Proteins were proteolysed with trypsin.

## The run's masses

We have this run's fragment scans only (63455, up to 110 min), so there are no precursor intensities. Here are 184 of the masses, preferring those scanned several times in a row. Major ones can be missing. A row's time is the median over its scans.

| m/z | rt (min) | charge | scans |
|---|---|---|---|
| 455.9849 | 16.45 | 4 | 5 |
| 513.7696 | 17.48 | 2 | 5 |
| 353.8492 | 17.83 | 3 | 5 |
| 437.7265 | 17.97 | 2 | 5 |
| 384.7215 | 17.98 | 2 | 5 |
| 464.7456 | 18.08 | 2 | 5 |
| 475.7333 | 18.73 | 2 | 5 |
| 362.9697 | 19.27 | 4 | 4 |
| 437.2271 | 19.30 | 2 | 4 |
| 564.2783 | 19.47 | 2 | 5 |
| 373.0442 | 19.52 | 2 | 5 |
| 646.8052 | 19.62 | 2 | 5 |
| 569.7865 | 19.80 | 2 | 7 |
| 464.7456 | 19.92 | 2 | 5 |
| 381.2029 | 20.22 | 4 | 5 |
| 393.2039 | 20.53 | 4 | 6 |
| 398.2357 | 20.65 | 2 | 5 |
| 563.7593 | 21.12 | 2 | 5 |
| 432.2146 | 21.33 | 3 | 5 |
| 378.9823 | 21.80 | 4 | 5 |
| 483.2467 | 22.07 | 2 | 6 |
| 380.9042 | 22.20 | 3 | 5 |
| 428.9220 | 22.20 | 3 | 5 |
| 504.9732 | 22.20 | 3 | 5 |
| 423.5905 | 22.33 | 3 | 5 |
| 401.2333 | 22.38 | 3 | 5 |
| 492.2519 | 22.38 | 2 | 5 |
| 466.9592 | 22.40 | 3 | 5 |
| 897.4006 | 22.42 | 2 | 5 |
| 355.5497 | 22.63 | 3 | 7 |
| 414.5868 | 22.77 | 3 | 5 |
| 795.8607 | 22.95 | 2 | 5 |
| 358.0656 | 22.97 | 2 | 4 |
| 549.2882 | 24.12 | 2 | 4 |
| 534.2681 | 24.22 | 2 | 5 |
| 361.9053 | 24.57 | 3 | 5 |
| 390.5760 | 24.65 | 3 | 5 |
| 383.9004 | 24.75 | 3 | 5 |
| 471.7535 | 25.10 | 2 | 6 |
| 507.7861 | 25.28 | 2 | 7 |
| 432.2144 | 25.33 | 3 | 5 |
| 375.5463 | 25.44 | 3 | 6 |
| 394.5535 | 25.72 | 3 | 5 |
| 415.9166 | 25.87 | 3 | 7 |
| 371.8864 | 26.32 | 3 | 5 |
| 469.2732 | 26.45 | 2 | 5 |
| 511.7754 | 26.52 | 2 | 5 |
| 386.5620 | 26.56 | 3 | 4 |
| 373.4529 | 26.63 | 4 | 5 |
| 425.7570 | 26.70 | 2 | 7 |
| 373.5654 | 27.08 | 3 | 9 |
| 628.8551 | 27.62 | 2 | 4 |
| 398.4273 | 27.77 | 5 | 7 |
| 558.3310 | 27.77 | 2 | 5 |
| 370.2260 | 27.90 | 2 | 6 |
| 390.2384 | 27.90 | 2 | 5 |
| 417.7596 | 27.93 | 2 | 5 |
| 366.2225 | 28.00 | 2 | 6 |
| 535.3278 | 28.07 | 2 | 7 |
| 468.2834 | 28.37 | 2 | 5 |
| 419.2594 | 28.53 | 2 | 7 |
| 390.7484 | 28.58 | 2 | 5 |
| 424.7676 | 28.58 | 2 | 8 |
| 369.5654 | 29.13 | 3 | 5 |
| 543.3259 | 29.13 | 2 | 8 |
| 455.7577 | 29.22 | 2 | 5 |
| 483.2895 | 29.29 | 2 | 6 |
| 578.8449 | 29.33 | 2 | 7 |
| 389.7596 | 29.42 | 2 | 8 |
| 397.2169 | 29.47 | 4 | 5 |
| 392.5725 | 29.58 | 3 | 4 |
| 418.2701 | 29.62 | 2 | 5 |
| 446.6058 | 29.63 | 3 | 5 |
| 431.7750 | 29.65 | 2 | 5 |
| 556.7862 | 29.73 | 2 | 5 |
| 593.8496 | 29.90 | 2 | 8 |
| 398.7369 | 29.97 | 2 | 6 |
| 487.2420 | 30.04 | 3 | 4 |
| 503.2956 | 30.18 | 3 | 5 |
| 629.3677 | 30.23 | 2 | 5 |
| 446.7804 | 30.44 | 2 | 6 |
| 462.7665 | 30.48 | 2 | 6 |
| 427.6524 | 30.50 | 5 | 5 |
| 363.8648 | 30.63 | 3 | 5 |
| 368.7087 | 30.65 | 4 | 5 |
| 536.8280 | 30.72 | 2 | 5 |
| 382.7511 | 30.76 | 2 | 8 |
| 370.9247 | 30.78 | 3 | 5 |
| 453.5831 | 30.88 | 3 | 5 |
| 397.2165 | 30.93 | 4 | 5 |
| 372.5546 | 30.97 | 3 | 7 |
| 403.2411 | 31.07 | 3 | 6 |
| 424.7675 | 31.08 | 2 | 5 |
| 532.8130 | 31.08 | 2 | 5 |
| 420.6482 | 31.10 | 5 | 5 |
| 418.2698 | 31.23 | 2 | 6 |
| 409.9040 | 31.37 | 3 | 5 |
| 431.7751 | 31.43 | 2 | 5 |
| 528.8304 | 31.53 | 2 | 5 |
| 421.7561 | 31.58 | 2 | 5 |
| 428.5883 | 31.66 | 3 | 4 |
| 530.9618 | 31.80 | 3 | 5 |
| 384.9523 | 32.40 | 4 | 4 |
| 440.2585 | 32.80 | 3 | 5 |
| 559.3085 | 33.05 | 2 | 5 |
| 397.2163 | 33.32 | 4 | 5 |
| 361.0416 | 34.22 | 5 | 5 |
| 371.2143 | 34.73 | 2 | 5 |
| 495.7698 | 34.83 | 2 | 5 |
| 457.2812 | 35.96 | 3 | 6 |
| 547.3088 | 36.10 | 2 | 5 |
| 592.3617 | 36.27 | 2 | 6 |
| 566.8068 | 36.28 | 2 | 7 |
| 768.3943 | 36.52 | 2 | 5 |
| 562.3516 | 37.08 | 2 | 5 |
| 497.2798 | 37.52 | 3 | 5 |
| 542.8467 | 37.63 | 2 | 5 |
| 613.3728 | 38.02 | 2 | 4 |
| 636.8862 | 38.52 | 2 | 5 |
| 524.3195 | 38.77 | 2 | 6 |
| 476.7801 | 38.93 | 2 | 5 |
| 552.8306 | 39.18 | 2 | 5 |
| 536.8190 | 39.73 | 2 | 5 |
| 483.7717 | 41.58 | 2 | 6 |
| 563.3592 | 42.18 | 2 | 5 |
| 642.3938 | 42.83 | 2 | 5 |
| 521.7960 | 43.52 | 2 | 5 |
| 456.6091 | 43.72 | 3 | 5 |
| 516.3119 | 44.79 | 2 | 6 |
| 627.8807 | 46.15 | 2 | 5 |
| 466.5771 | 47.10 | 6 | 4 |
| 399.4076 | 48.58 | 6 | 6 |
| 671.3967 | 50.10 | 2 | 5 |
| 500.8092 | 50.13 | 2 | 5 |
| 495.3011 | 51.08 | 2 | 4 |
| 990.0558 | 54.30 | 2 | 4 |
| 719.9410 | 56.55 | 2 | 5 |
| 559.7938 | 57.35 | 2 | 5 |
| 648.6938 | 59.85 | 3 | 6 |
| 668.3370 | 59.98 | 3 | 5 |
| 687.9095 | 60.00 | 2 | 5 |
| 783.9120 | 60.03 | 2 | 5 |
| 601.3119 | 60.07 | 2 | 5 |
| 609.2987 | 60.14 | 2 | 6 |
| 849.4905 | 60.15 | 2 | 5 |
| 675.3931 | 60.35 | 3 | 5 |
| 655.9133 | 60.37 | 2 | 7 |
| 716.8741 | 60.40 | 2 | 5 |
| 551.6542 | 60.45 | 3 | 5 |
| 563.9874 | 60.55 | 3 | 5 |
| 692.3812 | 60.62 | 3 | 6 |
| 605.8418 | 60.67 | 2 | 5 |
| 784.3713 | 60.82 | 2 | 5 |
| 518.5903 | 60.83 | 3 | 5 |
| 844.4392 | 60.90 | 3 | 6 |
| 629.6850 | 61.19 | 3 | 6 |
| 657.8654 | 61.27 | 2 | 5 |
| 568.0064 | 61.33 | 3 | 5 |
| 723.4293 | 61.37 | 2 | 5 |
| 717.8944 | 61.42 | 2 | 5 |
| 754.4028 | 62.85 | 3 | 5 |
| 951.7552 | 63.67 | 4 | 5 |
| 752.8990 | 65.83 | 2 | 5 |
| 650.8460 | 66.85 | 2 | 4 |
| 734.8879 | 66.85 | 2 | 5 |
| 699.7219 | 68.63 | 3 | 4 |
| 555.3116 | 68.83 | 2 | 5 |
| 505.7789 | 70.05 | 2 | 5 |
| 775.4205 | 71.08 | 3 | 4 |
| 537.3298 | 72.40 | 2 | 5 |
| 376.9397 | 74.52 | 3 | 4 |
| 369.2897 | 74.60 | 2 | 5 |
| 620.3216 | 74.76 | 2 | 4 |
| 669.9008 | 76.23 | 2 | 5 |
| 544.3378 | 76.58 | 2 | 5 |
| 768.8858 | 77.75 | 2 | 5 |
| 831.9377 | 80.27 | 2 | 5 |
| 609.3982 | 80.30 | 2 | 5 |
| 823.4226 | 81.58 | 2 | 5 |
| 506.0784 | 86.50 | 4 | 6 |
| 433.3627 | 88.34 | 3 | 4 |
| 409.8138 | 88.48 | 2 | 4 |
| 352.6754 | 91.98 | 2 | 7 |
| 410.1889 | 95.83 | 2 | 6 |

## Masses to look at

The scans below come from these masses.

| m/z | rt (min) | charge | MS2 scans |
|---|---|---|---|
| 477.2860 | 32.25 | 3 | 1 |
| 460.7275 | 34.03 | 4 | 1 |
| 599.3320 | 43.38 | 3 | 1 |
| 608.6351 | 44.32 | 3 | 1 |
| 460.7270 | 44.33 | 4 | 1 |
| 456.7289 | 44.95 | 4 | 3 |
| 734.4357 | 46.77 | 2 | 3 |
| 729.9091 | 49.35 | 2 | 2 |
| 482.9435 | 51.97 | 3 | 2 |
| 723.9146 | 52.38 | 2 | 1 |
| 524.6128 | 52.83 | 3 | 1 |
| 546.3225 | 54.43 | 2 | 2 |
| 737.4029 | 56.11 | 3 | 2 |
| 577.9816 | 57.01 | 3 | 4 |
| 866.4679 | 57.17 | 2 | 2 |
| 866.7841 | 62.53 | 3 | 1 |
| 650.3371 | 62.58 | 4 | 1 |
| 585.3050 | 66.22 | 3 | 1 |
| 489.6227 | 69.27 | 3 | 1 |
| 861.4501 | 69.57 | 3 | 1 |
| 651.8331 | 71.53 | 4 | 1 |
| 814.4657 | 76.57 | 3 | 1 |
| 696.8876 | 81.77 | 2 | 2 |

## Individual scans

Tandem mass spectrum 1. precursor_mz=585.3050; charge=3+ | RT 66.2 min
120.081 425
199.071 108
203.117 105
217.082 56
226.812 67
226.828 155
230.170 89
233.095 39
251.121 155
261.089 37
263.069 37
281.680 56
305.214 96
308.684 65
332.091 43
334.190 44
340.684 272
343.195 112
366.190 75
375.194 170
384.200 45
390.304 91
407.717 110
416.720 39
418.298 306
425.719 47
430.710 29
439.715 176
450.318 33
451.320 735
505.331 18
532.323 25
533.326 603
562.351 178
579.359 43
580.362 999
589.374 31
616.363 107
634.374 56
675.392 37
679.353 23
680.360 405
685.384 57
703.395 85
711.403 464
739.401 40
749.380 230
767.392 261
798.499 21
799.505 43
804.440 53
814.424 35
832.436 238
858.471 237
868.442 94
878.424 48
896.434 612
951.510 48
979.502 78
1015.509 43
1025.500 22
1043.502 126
Rank 1: [TMTpro]-IDM[Oxidation]SEFMEK[TMTpro]
Estimated probability: 99%
Peak annotations: 120.081 is Imm-F; 199.071 is SE-H2O internal; 217.082 is SE internal; 233.095 is ME-CO internal; 261.089 is ME internal; 263.069 is DM[Oxidation] internal; 281.680 is y(2)-H2O++; 305.214 is intact tag; 390.304 is a(1)+; 418.298 is b(1)+; 451.320 is y(1)+; 505.331 is a(2)+; 533.326 is b(2)+; 562.351 is y(2)-H2O+; 580.362 is y(2)+; 616.363 is b(3)-CH4SO+; 680.360 is b(3)+; 703.395 is b(4)-CH4SO+; 711.403 is y(3)+; 739.401 is a(4)+; 749.380 is b(4)-H2O+; 767.392 is b(4)+; 832.436 is b(5)-CH4SO+; 858.471 is y(4)+; 868.442 is a(5)+; 878.424 is b(5)-H2O+; 896.434 is b(5)+; 979.502 is b(6)-CH4SO+; 1015.509 is a(6)+; 1025.500 is b(6)-H2O+; 1043.502 is b(6)+

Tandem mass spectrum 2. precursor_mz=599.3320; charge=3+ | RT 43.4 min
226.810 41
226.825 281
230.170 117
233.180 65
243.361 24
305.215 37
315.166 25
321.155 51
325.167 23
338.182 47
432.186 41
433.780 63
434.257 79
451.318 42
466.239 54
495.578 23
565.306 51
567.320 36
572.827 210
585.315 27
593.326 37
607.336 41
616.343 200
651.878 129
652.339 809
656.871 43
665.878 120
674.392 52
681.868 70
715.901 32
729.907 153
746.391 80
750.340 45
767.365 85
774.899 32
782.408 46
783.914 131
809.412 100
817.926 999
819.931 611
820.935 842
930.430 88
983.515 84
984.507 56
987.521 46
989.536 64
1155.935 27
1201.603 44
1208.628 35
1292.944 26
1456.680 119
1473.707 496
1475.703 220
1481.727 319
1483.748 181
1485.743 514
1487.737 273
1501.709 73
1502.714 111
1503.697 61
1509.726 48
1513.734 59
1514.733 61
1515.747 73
Rank 1: [TMTpro]-EK[TMTpro]YDSVQYR
Estimated probability: 99%
Peak annotations: 305.215 is intact tag; 315.166 is SVQ internal; 321.155 is y(2)-NH3+; 338.182 is y(2)+; 433.780 is b(2)++; 434.257 is b(1)+; 466.239 is y(3)+; 565.306 is y(4)+; 572.827 is b(4)++; 593.326 is prec-H2O+++; 607.336 is b(5)-H2O++; 616.343 is b(5)++; 652.339 is y(5)+; 656.871 is b(6)-H2O++; 665.878 is b(6)++; 681.868 is y(8)++; 729.907 is b(7)++; 750.340 is y(6)-NH3+; 767.365 is y(6)+; 930.430 is y(7)+

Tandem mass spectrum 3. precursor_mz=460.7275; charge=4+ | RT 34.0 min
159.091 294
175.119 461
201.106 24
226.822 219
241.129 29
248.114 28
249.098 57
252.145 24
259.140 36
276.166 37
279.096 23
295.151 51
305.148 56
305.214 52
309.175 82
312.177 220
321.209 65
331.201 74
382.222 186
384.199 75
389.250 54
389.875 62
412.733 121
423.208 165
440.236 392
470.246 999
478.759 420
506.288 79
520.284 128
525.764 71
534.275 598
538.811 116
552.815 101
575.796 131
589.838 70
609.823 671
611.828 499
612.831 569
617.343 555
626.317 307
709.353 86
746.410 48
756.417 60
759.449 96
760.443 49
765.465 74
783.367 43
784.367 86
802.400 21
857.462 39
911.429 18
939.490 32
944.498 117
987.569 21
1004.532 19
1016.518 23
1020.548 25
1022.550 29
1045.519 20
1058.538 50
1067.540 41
Rank 1: [TMTpro]-RAEYDQM[Oxidation]WQHR
Estimated probability: 99%
Peak annotations: 159.091 is Imm-W; 175.119 is y(1)+; 279.096 is YD internal; 295.151 is y(2)-NH3+; 305.148 is y(4)-NH3++; 305.214 is intact tag; 312.177 is y(2)+; 331.201 is b(3)++; 412.733 is b(4)++; 423.208 is y(3)-NH3+; 440.236 is y(3)+; 470.246 is b(5)++; 525.764 is b(6)-NH3++; 534.275 is b(6)++; 626.317 is y(4)+; 709.353 is y(5)-CH4SO+; 939.490 is b(5)+; 1067.540 is b(6)+

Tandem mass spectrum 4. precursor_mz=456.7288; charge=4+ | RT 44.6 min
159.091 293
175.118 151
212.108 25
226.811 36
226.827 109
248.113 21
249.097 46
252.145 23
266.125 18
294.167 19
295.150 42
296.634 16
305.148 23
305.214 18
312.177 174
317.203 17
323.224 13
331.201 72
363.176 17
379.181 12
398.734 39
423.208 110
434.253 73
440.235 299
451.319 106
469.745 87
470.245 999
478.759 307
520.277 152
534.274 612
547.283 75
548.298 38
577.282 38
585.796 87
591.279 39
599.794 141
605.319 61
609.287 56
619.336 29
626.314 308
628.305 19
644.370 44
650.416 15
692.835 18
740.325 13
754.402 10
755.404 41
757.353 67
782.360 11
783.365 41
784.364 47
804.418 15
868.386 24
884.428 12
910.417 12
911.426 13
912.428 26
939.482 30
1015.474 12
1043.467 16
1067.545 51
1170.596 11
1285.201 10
Relative to scan 3, the neutral mass is about 15.99 Da lighter. Recurring here: scan 3's b(5)+, b(5)++, b(6)+, b(6)++, y(1)+, y(2)+, y(3)+ and y(4)+.
Rank 1: [TMTpro]-RAEYDQMWQHR
Estimated probability: 99%
Peak annotations: 159.091 is Imm-W; 175.118 is y(1)+; 212.108 is y(3)-NH3++; 266.125 is QH internal; 294.167 is y(2)-H2O+; 295.150 is y(2)-NH3+; 305.148 is y(4)-NH3++; 305.214 is intact tag; 312.177 is y(2)+; 331.201 is b(3)++; 379.181 is y(5)++; 423.208 is y(3)-NH3+; 440.235 is y(3)+; 470.245 is b(5)++; 534.274 is b(6)++; 591.279 is b(7)-NH3++; 599.794 is b(7)++; 609.287 is y(4)-NH3+; 626.314 is y(4)+; 644.370 is b(3)-NH3+; 692.835 is b(8)++; 740.325 is y(5)-NH3+; 757.353 is y(5)+; 868.386 is y(6)-NH3+; 939.482 is b(5)+; 1067.545 is b(6)+

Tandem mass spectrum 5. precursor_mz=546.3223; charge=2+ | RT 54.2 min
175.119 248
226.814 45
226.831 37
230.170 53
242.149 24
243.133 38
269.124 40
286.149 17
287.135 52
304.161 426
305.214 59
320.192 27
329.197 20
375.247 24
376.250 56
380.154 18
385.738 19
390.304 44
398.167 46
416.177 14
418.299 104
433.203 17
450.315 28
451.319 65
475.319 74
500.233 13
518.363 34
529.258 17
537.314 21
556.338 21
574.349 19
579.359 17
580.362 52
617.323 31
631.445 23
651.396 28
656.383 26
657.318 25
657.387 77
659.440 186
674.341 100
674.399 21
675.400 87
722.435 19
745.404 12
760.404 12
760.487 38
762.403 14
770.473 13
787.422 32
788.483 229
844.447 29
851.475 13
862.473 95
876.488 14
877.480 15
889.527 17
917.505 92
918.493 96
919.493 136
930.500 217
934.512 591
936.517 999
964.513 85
Rank 1: [TMTpro]-LGALEER
Estimated probability: 55%
Alternatives: [TMTpro]-IGAIEER (35%)
Peak annotations, taking the likeliest candidate: 175.119 is y(1)+; 242.149 is GAL internal; 286.149 is y(2)-H2O+; 287.135 is y(2)-NH3+; 304.161 is y(2)+; 305.214 is intact tag; 390.304 is a(1)+; 416.177 is y(3)-NH3+; 418.299 is b(1)+; 433.203 is y(3)+; 475.319 is b(2)+; 518.363 is a(3)+; 529.258 is y(4)-NH3+; 537.314 is prec-H2O++; 617.323 is y(5)+; 631.445 is a(4)+; 657.318 is y(6)-NH3+; 659.440 is b(4)+; 674.341 is y(6)+; 760.487 is a(5)+; 770.473 is b(5)-H2O+; 788.483 is b(5)+

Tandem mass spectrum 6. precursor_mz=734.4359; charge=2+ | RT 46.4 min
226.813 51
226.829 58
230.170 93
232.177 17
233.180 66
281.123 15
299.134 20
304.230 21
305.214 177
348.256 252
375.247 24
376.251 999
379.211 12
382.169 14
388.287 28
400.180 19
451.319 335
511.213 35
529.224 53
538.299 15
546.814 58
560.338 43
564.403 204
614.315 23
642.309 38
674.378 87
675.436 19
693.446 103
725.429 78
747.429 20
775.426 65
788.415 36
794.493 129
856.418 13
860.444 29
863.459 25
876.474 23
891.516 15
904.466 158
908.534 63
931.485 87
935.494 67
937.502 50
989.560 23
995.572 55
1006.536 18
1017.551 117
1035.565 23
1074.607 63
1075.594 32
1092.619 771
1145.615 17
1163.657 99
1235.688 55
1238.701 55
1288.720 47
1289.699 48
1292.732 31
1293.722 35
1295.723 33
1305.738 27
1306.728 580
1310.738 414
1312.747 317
Rank 1: [TMTpro]-APSNTELK[TMTpro]
Estimated probability: 99%
Peak annotations: 281.123 is PSN-H2O internal; 299.134 is PSN internal; 305.214 is intact tag; 348.256 is a(1)+; 376.251 is b(1)+; 400.180 is PSNT internal; 451.319 is y(1)+; 529.224 is PSNTE internal; 538.299 is y(7)-NH3++; 546.814 is y(7)++; 560.338 is b(3)+; 564.403 is y(2)+; 642.309 is PSNTEL internal; 674.378 is b(4)+; 675.436 is y(3)-H2O+; 693.446 is y(3)+; 725.429 is prec-H2O++; 747.429 is a(5)+; 775.426 is b(5)+; 794.493 is y(4)+; 876.474 is a(6)+; 891.516 is y(5)-NH3+; 904.466 is b(6)+; 908.534 is y(5)+; 989.560 is a(7)+; 995.572 is y(6)+; 1017.551 is b(7)+; 1074.607 is y(7)-H2O+; 1075.594 is y(7)-NH3+; 1092.619 is y(7)+

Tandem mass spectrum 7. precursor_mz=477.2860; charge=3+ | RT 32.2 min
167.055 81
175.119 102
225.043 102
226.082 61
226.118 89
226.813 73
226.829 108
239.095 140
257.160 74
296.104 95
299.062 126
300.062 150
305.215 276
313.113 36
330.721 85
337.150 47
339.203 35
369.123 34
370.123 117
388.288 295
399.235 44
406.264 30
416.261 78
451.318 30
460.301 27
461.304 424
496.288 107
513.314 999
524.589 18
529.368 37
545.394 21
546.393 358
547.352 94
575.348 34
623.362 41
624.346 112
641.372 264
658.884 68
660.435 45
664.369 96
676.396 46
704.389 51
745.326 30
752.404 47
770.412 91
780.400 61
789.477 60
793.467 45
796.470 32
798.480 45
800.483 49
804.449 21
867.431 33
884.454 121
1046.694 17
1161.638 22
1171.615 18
Rank 1: LK[TMTpro]NEQPQIR
Estimated probability: 99%
Peak annotations: 175.119 is y(1)+; 226.118 is QP internal; 257.160 is y(4)++; 305.215 is intact tag; 330.721 is b(3)++; 339.203 is PQI internal; 399.235 is y(3)-NH3+; 416.261 is y(3)+; 496.288 is y(4)-NH3+; 513.314 is y(4)+; 529.368 is b(2)-NH3+; 546.393 is b(2)+; 547.352 is K[TMTpro]N internal; 624.346 is y(5)-NH3+; 641.372 is y(5)+; 658.884 is y(8)++; 660.435 is b(3)+; 676.396 is K[TMTpro]NE internal; 752.404 is y(6)-H2O+; 770.412 is y(6)+; 789.477 is b(4)+; 804.449 is K[TMTpro]NEQ internal; 867.431 is y(7)-NH3+; 884.454 is y(7)+

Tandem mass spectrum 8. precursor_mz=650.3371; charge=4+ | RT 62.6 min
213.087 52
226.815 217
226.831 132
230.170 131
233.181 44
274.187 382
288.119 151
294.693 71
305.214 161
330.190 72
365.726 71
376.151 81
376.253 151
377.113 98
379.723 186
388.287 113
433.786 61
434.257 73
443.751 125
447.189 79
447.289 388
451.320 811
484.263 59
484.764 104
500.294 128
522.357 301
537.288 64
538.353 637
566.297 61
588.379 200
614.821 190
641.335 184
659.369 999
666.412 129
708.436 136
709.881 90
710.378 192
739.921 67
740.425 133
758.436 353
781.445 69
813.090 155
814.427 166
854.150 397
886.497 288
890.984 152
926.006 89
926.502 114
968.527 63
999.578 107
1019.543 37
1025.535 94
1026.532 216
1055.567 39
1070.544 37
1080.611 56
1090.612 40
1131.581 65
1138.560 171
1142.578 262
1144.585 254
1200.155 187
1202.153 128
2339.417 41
Rank 1: [TMTpro]-AAPDVQLLM[Oxidation]NDSQNDQSK[TMTpro]
Estimated probability: 99%
Peak annotations: 305.214 is intact tag; 376.253 is b(1)+; 377.113 is M[Oxidation]ND internal; 447.289 is b(2)+; 451.320 is y(1)+; 538.353 is y(2)+; 659.369 is b(4)+; 666.412 is y(3)+; 740.425 is b(5)-H2O+; 758.436 is b(5)+; 781.445 is y(4)+; 886.497 is b(6)+; 999.578 is b(7)+

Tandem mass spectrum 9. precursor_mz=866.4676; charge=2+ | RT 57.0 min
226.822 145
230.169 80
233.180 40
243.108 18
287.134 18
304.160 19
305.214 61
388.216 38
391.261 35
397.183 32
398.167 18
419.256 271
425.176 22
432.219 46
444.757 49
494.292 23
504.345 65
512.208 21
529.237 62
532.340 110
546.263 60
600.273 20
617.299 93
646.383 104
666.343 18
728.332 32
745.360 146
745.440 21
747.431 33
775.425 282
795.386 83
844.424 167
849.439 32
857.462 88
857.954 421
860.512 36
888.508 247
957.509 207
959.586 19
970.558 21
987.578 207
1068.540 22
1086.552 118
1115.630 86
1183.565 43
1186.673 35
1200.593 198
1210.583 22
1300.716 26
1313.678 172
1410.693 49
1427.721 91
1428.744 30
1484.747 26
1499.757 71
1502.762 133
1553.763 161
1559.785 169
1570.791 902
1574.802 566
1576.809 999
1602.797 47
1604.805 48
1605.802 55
Rank 1: [TMTpro]-NLNEIVQANQER
Estimated probability: 99%
Peak annotations: 243.108 is NQ internal; 287.134 is y(2)-NH3+; 304.160 is y(2)+; 305.214 is intact tag; 391.261 is a(1)+; 419.256 is b(1)+; 432.219 is y(3)+; 504.345 is a(2)+; 529.237 is y(4)-NH3+; 532.340 is b(2)+; 546.263 is y(4)+; 600.273 is y(5)-NH3+; 617.299 is y(5)+; 646.383 is b(3)+; 728.332 is y(6)-NH3+; 745.360 is y(6)+; 747.431 is a(4)+; 775.425 is b(4)+; 844.424 is y(7)+; 857.462 is prec-H2O++; 857.954 is prec-NH3++; 860.512 is a(5)+; 888.508 is b(5)+; 957.509 is y(8)+; 959.586 is a(6)+; 970.558 is b(6)-NH3+; 987.578 is b(6)+; 1068.540 is y(9)-H2O+; 1086.552 is y(9)+; 1115.630 is b(7)+; 1183.565 is y(10)-NH3+; 1186.673 is b(8)+; 1200.593 is y(10)+; 1300.716 is b(9)+; 1313.678 is y(11)+

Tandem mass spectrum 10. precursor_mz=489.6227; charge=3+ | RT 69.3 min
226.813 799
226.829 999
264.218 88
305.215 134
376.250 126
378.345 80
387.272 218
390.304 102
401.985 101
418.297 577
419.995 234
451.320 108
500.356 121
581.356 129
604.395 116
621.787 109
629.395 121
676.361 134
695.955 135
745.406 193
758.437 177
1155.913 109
Rank 1: [TMTpro]-IYQEEIVLR
Estimated probability: 99%
Peak annotations: 305.215 is intact tag; 387.272 is y(3)+; 390.304 is a(1)+; 418.297 is b(1)+; 500.356 is y(4)+; 581.356 is b(2)+; 629.395 is y(5)+; 758.437 is y(6)+

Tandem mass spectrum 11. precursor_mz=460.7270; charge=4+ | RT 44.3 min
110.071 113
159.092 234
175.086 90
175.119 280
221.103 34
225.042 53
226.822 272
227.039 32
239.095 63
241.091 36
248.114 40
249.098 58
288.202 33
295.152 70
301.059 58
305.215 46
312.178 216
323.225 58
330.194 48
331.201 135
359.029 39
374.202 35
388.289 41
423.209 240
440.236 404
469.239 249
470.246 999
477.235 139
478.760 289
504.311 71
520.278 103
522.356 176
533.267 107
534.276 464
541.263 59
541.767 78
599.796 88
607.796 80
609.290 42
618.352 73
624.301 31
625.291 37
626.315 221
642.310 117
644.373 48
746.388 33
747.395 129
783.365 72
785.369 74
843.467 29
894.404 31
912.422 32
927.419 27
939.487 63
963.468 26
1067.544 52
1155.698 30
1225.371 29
Same precursor as scan 3, but 10 min later. Shared peaks include scan 3's b(5)+, b(5)++, b(6)+, b(6)++, y(1)+, y(2)+, y(3)+ and y(4)+.
Rank 1: [TMTpro]-RAEYDQM[Oxidation]WQHR
Estimated probability: 99%
Peak annotations: 110.071 is Imm-H; 159.092 is Imm-W; 175.119 is y(1)+; 295.152 is y(2)-NH3+; 305.215 is intact tag; 312.178 is y(2)+; 331.201 is b(3)++; 423.209 is y(3)-NH3+; 440.236 is y(3)+; 470.246 is b(5)++; 534.276 is b(6)++; 607.796 is b(7)++; 609.290 is y(4)-NH3+; 626.315 is y(4)+; 644.373 is b(3)-NH3+; 939.487 is b(5)+; 1067.544 is b(6)+

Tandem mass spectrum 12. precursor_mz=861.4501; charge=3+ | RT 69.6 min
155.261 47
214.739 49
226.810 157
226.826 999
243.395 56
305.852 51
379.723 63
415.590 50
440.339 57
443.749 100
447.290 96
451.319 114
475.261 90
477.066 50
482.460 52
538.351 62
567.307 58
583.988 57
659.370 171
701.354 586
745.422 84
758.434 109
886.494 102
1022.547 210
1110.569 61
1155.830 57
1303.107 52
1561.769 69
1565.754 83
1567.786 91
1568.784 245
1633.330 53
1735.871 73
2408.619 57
Compared with scan 8, this peptide measures about 15.99 Da lighter. Recurring here: scan 8's b(2)+, b(4)+, b(5)+, b(6)+, y(1)+ and y(2)+.
Rank 1: [TMTpro]-AAPDVQLLMNDSQNDQSK[TMTpro]
Estimated probability: 90%
Peak annotations: 447.290 is b(2)+; 451.319 is y(1)+; 538.351 is y(2)+; 659.370 is b(4)+; 758.434 is b(5)+; 886.494 is b(6)+; 1110.569 is y(7)+; 1565.754 is y(11)-H2O+

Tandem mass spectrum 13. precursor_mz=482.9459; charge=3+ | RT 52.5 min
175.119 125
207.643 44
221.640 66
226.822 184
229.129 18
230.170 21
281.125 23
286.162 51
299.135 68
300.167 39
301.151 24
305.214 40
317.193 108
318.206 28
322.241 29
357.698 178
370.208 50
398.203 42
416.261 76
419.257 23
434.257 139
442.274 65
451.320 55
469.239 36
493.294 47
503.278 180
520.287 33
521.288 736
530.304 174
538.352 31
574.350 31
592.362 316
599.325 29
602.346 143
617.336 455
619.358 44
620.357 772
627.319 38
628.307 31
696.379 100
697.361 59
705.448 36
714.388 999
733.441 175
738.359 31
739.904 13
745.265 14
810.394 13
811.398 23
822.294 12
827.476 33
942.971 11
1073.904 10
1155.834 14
Rank 1: [TMTpro]-ESVLPSNVAAR
Estimated probability: 99%
Peak annotations: 175.119 is y(1)+; 229.129 is y(2)-NH3+; 281.125 is PSN-H2O internal; 299.135 is PSN internal; 300.167 is y(3)-NH3+; 301.151 is SNV internal; 305.214 is intact tag; 317.193 is y(3)+; 357.698 is y(7)++; 398.203 is PSNV internal; 416.261 is y(4)+; 434.257 is b(1)+; 469.239 is PSNVA internal; 493.294 is a(2)+; 503.278 is b(2)-H2O+; 521.288 is b(2)+; 530.304 is y(5)+; 592.362 is a(3)+; 599.325 is y(6)-H2O+; 602.346 is b(3)-H2O+; 617.336 is y(6)+; 620.357 is b(3)+; 696.379 is y(7)-H2O+; 697.361 is y(7)-NH3+; 705.448 is a(4)+; 714.388 is y(7)+; 733.441 is b(4)+; 827.476 is y(8)+

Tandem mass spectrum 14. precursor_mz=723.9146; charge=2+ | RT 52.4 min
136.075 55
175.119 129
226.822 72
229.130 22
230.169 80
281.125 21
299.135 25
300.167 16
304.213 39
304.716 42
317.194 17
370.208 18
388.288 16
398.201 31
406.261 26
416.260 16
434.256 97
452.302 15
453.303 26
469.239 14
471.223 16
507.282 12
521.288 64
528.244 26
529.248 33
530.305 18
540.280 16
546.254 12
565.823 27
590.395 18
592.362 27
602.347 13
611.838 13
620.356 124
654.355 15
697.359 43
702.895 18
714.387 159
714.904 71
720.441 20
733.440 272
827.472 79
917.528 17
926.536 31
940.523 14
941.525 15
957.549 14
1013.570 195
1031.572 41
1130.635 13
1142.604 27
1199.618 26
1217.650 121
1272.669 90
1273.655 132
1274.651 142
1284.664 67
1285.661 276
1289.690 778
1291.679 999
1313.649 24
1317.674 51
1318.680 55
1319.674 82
Same neutral mass as scan 13, at another charge and at about the same time. The peaks in common include scan 13's b(3)+, b(4)+, y(1)+, y(3)+, y(4)+, y(5)+, y(7)+ and y(8)+.
Rank 1: [TMTpro]-ESVLPSNVAAR
Estimated probability: 99%
Peak annotations: 175.119 is y(1)+; 229.130 is y(2)-NH3+; 281.125 is PSN-H2O internal; 299.135 is PSN internal; 300.167 is y(3)-NH3+; 317.194 is y(3)+; 398.201 is PSNV internal; 406.261 is a(1)+; 416.260 is y(4)+; 434.256 is b(1)+; 469.239 is PSNVA internal; 521.288 is b(2)+; 530.305 is y(5)+; 540.280 is PSNVAA internal; 592.362 is a(3)+; 602.347 is b(3)-H2O+; 620.356 is b(3)+; 697.359 is y(7)-NH3+; 714.387 is y(7)+; 714.904 is prec-H2O++; 733.440 is b(4)+; 827.472 is y(8)+; 917.528 is b(6)+; 926.536 is y(9)+; 1013.570 is y(10)+; 1031.572 is b(7)+; 1130.635 is b(8)+

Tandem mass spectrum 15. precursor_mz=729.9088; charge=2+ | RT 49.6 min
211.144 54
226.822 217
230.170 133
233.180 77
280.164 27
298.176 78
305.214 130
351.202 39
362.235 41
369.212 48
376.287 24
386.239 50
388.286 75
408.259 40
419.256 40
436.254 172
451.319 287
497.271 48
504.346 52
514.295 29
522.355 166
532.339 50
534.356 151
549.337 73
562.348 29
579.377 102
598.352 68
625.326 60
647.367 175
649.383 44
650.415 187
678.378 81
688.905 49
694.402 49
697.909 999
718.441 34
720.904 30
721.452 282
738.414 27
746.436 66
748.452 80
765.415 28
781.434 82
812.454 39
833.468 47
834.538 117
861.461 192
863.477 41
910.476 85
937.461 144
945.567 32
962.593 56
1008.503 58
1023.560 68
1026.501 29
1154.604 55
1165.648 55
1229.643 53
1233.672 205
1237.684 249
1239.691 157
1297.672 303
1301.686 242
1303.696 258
Rank 1: [TMTpro]-MIESGDAK[TMTpro]
Estimated probability: 99%
Peak annotations: 305.214 is intact tag; 408.259 is a(1)+; 436.254 is b(1)+; 451.319 is y(1)+; 504.346 is y(2)-H2O+; 522.355 is y(2)+; 549.337 is b(2)+; 678.378 is b(3)+; 694.402 is y(4)+; 720.904 is prec-H2O++; 765.415 is b(4)+; 781.434 is y(5)+; 910.476 is y(6)+; 937.461 is b(6)+; 1008.503 is b(7)+; 1023.560 is y(7)+

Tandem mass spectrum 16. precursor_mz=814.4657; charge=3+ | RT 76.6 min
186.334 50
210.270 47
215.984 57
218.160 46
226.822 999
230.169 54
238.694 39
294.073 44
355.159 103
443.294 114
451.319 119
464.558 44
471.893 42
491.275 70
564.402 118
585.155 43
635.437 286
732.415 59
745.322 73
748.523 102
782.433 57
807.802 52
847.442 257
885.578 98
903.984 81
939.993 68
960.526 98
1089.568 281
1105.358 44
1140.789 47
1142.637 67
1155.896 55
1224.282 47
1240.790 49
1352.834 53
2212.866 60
Rank 1: [TMTpro]-GQ[Deamidated]IQDIEPEQIHLAIK[TMTpro]
Estimated probability: 95%
Peak annotations: 355.159 is PEQ internal; 443.294 is y(5)++; 451.319 is y(1)+; 491.275 is b(2)+; 564.402 is y(2)+; 635.437 is y(3)+; 732.415 is b(4)+; 748.523 is y(4)+; 847.442 is b(5)+; 885.578 is y(5)+; 903.984 is b(13)++; 960.526 is b(6)+; 1089.568 is b(7)+

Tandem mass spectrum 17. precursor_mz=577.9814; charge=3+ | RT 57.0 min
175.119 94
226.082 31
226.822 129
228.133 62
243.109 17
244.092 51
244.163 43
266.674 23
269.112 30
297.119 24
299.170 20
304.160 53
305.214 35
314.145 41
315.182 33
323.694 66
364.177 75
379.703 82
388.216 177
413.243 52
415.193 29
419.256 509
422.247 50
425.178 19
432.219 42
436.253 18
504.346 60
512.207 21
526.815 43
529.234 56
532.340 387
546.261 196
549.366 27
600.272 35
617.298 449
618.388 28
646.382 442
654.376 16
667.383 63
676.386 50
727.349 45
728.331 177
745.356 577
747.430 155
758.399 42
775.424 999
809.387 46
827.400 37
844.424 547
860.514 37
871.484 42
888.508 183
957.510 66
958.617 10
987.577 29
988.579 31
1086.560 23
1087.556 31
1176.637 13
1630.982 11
Same neutral mass as scan 9, at another charge and at about the same time. Recurring here: scan 9's y(2)+, y(3)+, y(4)+, y(5)+, y(6)+, y(7)+, y(8)+ and y(9)+.
Rank 1: [TMTpro]-NLNEIVQANQER
Estimated probability: 99%
Peak annotations: 175.119 is y(1)+; 226.082 is NE-H2O internal; 228.133 is LN internal; 243.109 is NQ internal; 244.092 is NE internal; 299.170 is VQA internal; 304.160 is y(2)+; 305.214 is intact tag; 314.145 is QAN internal; 364.177 is y(6)-H2O++; 415.193 is y(3)-NH3+; 419.256 is b(1)+; 432.219 is y(3)+; 504.346 is a(2)+; 529.234 is y(4)-NH3+; 532.340 is b(2)+; 546.261 is y(4)+; 600.272 is y(5)-NH3+; 617.298 is y(5)+; 618.388 is a(3)+; 646.382 is b(3)+; 727.349 is y(6)-H2O+; 728.331 is y(6)-NH3+; 745.356 is y(6)+; 747.430 is a(4)+; 758.399 is b(4)-NH3+; 775.424 is b(4)+; 827.400 is y(7)-NH3+; 844.424 is y(7)+; 860.514 is a(5)+; 871.484 is b(5)-NH3+; 888.508 is b(5)+; 957.510 is y(8)+; 987.577 is b(6)+; 988.579 is b(6)+ M+1; 1086.560 is y(9)+

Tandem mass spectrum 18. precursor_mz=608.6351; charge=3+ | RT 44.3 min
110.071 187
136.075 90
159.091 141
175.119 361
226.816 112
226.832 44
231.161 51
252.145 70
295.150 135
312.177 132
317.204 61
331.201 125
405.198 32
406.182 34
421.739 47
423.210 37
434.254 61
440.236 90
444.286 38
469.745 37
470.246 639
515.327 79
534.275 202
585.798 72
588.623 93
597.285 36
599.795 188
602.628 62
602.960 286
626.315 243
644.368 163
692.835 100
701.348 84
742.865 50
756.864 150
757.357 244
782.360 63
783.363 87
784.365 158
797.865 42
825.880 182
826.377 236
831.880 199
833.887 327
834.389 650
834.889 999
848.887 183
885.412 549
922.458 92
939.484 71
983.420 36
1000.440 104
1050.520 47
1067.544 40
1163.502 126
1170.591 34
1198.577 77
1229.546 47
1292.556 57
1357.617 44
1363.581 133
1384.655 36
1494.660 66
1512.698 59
Same neutral mass as scan 4, in a different charge state and at about the same time. The peaks in common include that scan's b(6)++, b(7)++, b(8)++, y(1)+, y(2)+, y(3)+, y(4)+ and y(5)+.
Rank 1: [TMTpro]-RAEYDQMWQHR
Estimated probability: 99%
Peak annotations: 110.071 is Imm-H; 136.075 is Imm-Y; 159.091 is Imm-W; 175.119 is y(1)+; 231.161 is b(1)++; 295.150 is y(2)-NH3+; 312.177 is y(2)+; 331.201 is b(3)++; 423.210 is y(3)-NH3+; 440.236 is y(3)+; 470.246 is b(5)++; 515.327 is b(2)-NH3+; 534.275 is b(6)++; 599.795 is b(7)++; 602.628 is prec-H2O+++; 602.960 is prec-NH3+++; 626.315 is y(4)+; 644.368 is b(3)-NH3+; 692.835 is b(8)++; 756.864 is b(9)++; 757.357 is y(5)+; 885.412 is y(6)+; 922.458 is b(5)-NH3+; 939.484 is b(5)+; 983.420 is y(7)-NH3+; 1000.440 is y(7)+; 1050.520 is b(6)-NH3+; 1067.544 is b(6)+; 1163.502 is y(8)+; 1170.591 is a(7)+; 1198.577 is b(7)+; 1292.556 is y(9)+; 1363.581 is y(10)+; 1384.655 is b(8)+

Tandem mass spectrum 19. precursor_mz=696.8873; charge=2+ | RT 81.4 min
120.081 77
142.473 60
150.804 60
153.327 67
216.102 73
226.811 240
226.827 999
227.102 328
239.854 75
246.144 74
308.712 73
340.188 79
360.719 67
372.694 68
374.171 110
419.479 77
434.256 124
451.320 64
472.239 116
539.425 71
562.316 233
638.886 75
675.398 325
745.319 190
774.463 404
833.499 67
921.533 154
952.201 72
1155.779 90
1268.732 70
Rank 1: [TMTpro]-EQIVFPEIN
Estimated probability: 99%
Peak annotations: 120.081 is Imm-F; 246.144 is y(2)+; 340.188 is PEI internal; 374.171 is FPE internal; 434.256 is b(1)+; 472.239 is y(4)+; 562.316 is b(2)+; 675.398 is b(3)+; 774.463 is b(4)+; 921.533 is b(5)+

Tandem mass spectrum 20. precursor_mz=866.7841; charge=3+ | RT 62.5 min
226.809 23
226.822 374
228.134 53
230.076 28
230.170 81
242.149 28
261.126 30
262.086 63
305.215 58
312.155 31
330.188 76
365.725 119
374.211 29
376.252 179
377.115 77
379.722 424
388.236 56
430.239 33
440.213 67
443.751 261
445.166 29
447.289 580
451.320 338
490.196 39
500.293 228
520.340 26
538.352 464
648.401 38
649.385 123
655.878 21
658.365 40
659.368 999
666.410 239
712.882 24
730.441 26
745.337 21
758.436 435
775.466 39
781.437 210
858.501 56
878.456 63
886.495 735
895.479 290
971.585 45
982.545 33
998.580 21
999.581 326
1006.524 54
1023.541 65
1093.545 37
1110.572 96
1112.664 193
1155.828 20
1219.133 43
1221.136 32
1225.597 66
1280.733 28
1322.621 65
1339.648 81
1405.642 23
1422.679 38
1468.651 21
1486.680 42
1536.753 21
The same neutral mass as scan 8, in a different charge state and at about the same time. Recurring here: scan 8's b(4)+, b(5)+, b(6)+, b(7)+, y(1)+, y(2)+, y(3)+ and y(4)+.
Rank 1: [TMTpro]-AAPDVQLLM[Oxidation]NDSQNDQSK[TMTpro]
Estimated probability: 99%
Peak annotations: 228.134 is VQ internal; 230.076 is ND internal; 242.149 is QL internal; 261.126 is LM[Oxidation] internal; 262.086 is M[Oxidation]N internal; 305.215 is intact tag; 312.155 is PDV internal; 374.211 is LLM[Oxidation] internal; 376.252 is b(1)+; 377.115 is M[Oxidation]ND internal; 440.213 is PDVQ internal; 445.166 is NDSQ internal; 447.289 is b(2)+; 451.320 is y(1)+; 490.196 is LM[Oxidation]ND internal; 520.340 is y(2)-H2O+; 538.352 is y(2)+; 648.401 is y(3)-H2O+; 649.385 is y(3)-NH3+; 659.368 is b(4)+; 666.410 is y(3)+; 730.441 is a(5)+; 758.436 is b(5)+; 781.437 is y(4)+; 858.501 is a(6)+; 878.456 is y(5)-NH3+; 886.495 is b(6)+; 895.479 is y(5)+; 971.585 is a(7)+; 982.545 is b(7)-NH3+; 999.581 is b(7)+; 1023.541 is y(6)+; 1093.545 is y(7)-NH3+; 1110.572 is y(7)+; 1112.664 is b(8)+; 1225.597 is y(8)+; 1322.621 is y(9)-NH3+; 1339.648 is y(9)+; 1422.679 is y(10)-CH4SO+; 1486.680 is y(10)+

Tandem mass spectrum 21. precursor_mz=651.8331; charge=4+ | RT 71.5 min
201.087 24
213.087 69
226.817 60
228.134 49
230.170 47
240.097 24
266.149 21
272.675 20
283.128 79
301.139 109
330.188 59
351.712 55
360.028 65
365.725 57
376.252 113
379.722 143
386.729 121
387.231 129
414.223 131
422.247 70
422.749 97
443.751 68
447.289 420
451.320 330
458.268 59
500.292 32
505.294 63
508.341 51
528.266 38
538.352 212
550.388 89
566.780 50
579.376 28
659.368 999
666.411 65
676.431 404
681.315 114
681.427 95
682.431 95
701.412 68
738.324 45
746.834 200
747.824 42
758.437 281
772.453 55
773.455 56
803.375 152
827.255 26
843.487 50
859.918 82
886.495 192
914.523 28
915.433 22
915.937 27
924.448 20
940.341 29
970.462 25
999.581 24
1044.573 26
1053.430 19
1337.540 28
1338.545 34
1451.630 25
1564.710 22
Compared with scan 12, the neutral mass is about 21.97 Da heavier. The peaks in common include that scan's b(2)+, b(4)+, b(5)+, b(6)+, y(1)+ and y(2)+.
Rank 1: [TMTpro]-AAPDVQLLMNDSQNDQSK[TMTpro], carrying a sodium ion in place of a proton (+21.982 Da) at an undetermined site
Estimated probability: 90%
Peak annotations: 213.087 is PD internal; 228.134 is VQ internal; 376.252 is b(1)+; 447.289 is b(2)+; 451.320 is y(1)+; 538.352 is y(2)+; 659.368 is b(4)+; 666.411 is y(3)+; 681.315 is y(9)++; 738.324 is y(10)-NH3++; 746.834 is y(10)++; 758.437 is b(5)+; 803.375 is y(11)++; 859.918 is y(12)++; 886.495 is b(6)+; 915.433 is y(13)-NH3++; 915.937 is y(13)-NH3++ M+1; 999.581 is b(7)+

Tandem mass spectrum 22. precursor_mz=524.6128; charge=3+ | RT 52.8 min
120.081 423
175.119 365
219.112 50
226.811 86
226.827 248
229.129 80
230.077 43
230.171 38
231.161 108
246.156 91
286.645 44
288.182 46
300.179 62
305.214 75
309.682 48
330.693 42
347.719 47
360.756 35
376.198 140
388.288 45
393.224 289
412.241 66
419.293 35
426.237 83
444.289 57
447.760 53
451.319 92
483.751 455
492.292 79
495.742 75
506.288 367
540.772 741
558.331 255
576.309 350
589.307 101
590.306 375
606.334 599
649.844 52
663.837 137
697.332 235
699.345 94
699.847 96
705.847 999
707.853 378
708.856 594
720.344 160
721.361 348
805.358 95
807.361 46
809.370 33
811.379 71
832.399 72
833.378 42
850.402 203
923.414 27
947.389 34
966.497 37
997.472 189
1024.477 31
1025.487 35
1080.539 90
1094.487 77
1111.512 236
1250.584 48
Rank 1: [TMTpro]-RNFEDNVFAR
Estimated probability: 99%
Peak annotations: 120.081 is Imm-F; 175.119 is y(1)+; 219.112 is FA internal; 229.129 is y(2)-NH3+; 230.077 is DN internal; 231.161 is b(1)++; 246.156 is y(2)+; 288.182 is b(2)++; 305.214 is intact tag; 376.198 is y(3)-NH3+; 393.224 is y(3)+; 426.237 is b(4)++; 483.751 is b(5)++; 492.292 is y(4)+; 540.772 is b(6)++; 558.331 is b(2)-NH3+; 589.307 is y(5)-NH3+; 590.306 is b(7)++; 606.334 is y(5)+; 663.837 is b(8)++; 721.361 is y(6)+; 832.399 is y(7)-H2O+; 833.378 is y(7)-NH3+; 850.402 is y(7)+; 966.497 is b(5)+; 997.472 is y(8)+; 1080.539 is b(6)+; 1094.487 is y(9)-NH3+; 1111.512 is y(9)+

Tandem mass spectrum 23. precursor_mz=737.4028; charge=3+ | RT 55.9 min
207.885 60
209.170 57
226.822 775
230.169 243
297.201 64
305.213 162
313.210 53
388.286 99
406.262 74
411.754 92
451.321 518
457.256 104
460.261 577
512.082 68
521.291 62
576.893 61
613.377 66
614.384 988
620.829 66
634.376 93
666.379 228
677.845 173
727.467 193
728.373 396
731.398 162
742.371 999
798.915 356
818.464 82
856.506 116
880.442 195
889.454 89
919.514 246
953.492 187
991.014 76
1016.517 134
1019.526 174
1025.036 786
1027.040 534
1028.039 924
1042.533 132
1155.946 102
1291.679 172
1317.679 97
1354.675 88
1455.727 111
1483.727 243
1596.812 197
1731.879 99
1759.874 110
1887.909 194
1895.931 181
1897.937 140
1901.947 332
Rank 1: [TMTpro]-TLREN[Deamidated]GTYNEIYK[TMTpro]
Estimated probability: 98%
Peak annotations: 305.213 is intact tag; 406.262 is b(1)+; 451.321 is y(1)+; 460.261 is b(5)++; 614.384 is y(2)+; 620.829 is b(8)++; 677.845 is b(9)++; 727.467 is y(3)+; 731.398 is prec-H2O+++; 742.371 is b(10)++; 798.915 is b(11)++; 856.506 is y(4)+; 880.442 is b(12)++; 919.514 is b(5)+; 1291.679 is y(8)+; 1354.675 is b(9)+; 1455.727 is a(10)+; 1483.727 is b(10)+; 1596.812 is b(11)+; 1731.879 is a(12)+; 1759.874 is b(12)+

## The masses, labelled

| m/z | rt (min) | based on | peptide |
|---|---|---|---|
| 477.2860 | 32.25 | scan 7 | LK[TMTpro]NEQPQIR |
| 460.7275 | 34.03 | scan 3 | [TMTpro]-RAEYDQM[Oxidation]WQHR |
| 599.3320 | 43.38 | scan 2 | [TMTpro]-EK[TMTpro]YDSVQYR |
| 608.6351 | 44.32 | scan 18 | [TMTpro]-RAEYDQMWQHR |
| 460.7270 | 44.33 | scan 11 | [TMTpro]-RAEYDQM[Oxidation]WQHR |
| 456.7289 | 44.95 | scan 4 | [TMTpro]-RAEYDQMWQHR |
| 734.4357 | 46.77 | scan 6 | [TMTpro]-APSNTELK[TMTpro] |
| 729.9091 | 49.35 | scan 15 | [TMTpro]-MIESGDAK[TMTpro] |
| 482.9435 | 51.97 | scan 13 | [TMTpro]-ESVLPSNVAAR |
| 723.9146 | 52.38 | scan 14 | [TMTpro]-ESVLPSNVAAR |
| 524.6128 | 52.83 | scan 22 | [TMTpro]-RNFEDNVFAR |
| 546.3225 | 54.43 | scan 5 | [TMTpro]-LGALEER (I or L uncertain) |
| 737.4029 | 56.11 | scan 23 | [TMTpro]-TLREN[Deamidated]GTYNEIYK[TMTpro] |
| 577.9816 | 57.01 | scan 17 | [TMTpro]-NLNEIVQANQER |
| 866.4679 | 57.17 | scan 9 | [TMTpro]-NLNEIVQANQER |
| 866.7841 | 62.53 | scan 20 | [TMTpro]-AAPDVQLLM[Oxidation]NDSQNDQSK[TMTpro] |
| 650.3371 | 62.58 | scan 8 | [TMTpro]-AAPDVQLLM[Oxidation]NDSQNDQSK[TMTpro] |
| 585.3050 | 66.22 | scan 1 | [TMTpro]-IDM[Oxidation]SEFMEK[TMTpro] |
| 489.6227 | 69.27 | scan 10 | [TMTpro]-IYQEEIVLR |
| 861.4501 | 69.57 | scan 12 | [TMTpro]-AAPDVQLLMNDSQNDQSK[TMTpro] |
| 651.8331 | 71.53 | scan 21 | [TMTpro]-AAPDVQLLMNDSQNDQSK[TMTpro] with a sodium ion in place of a proton (+21.982 Da); the site is not settled |
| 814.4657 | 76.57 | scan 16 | [TMTpro]-GQ[Deamidated]IQDIEPEQIHLAIK[TMTpro] |
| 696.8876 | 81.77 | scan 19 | [TMTpro]-EQIVFPEIN |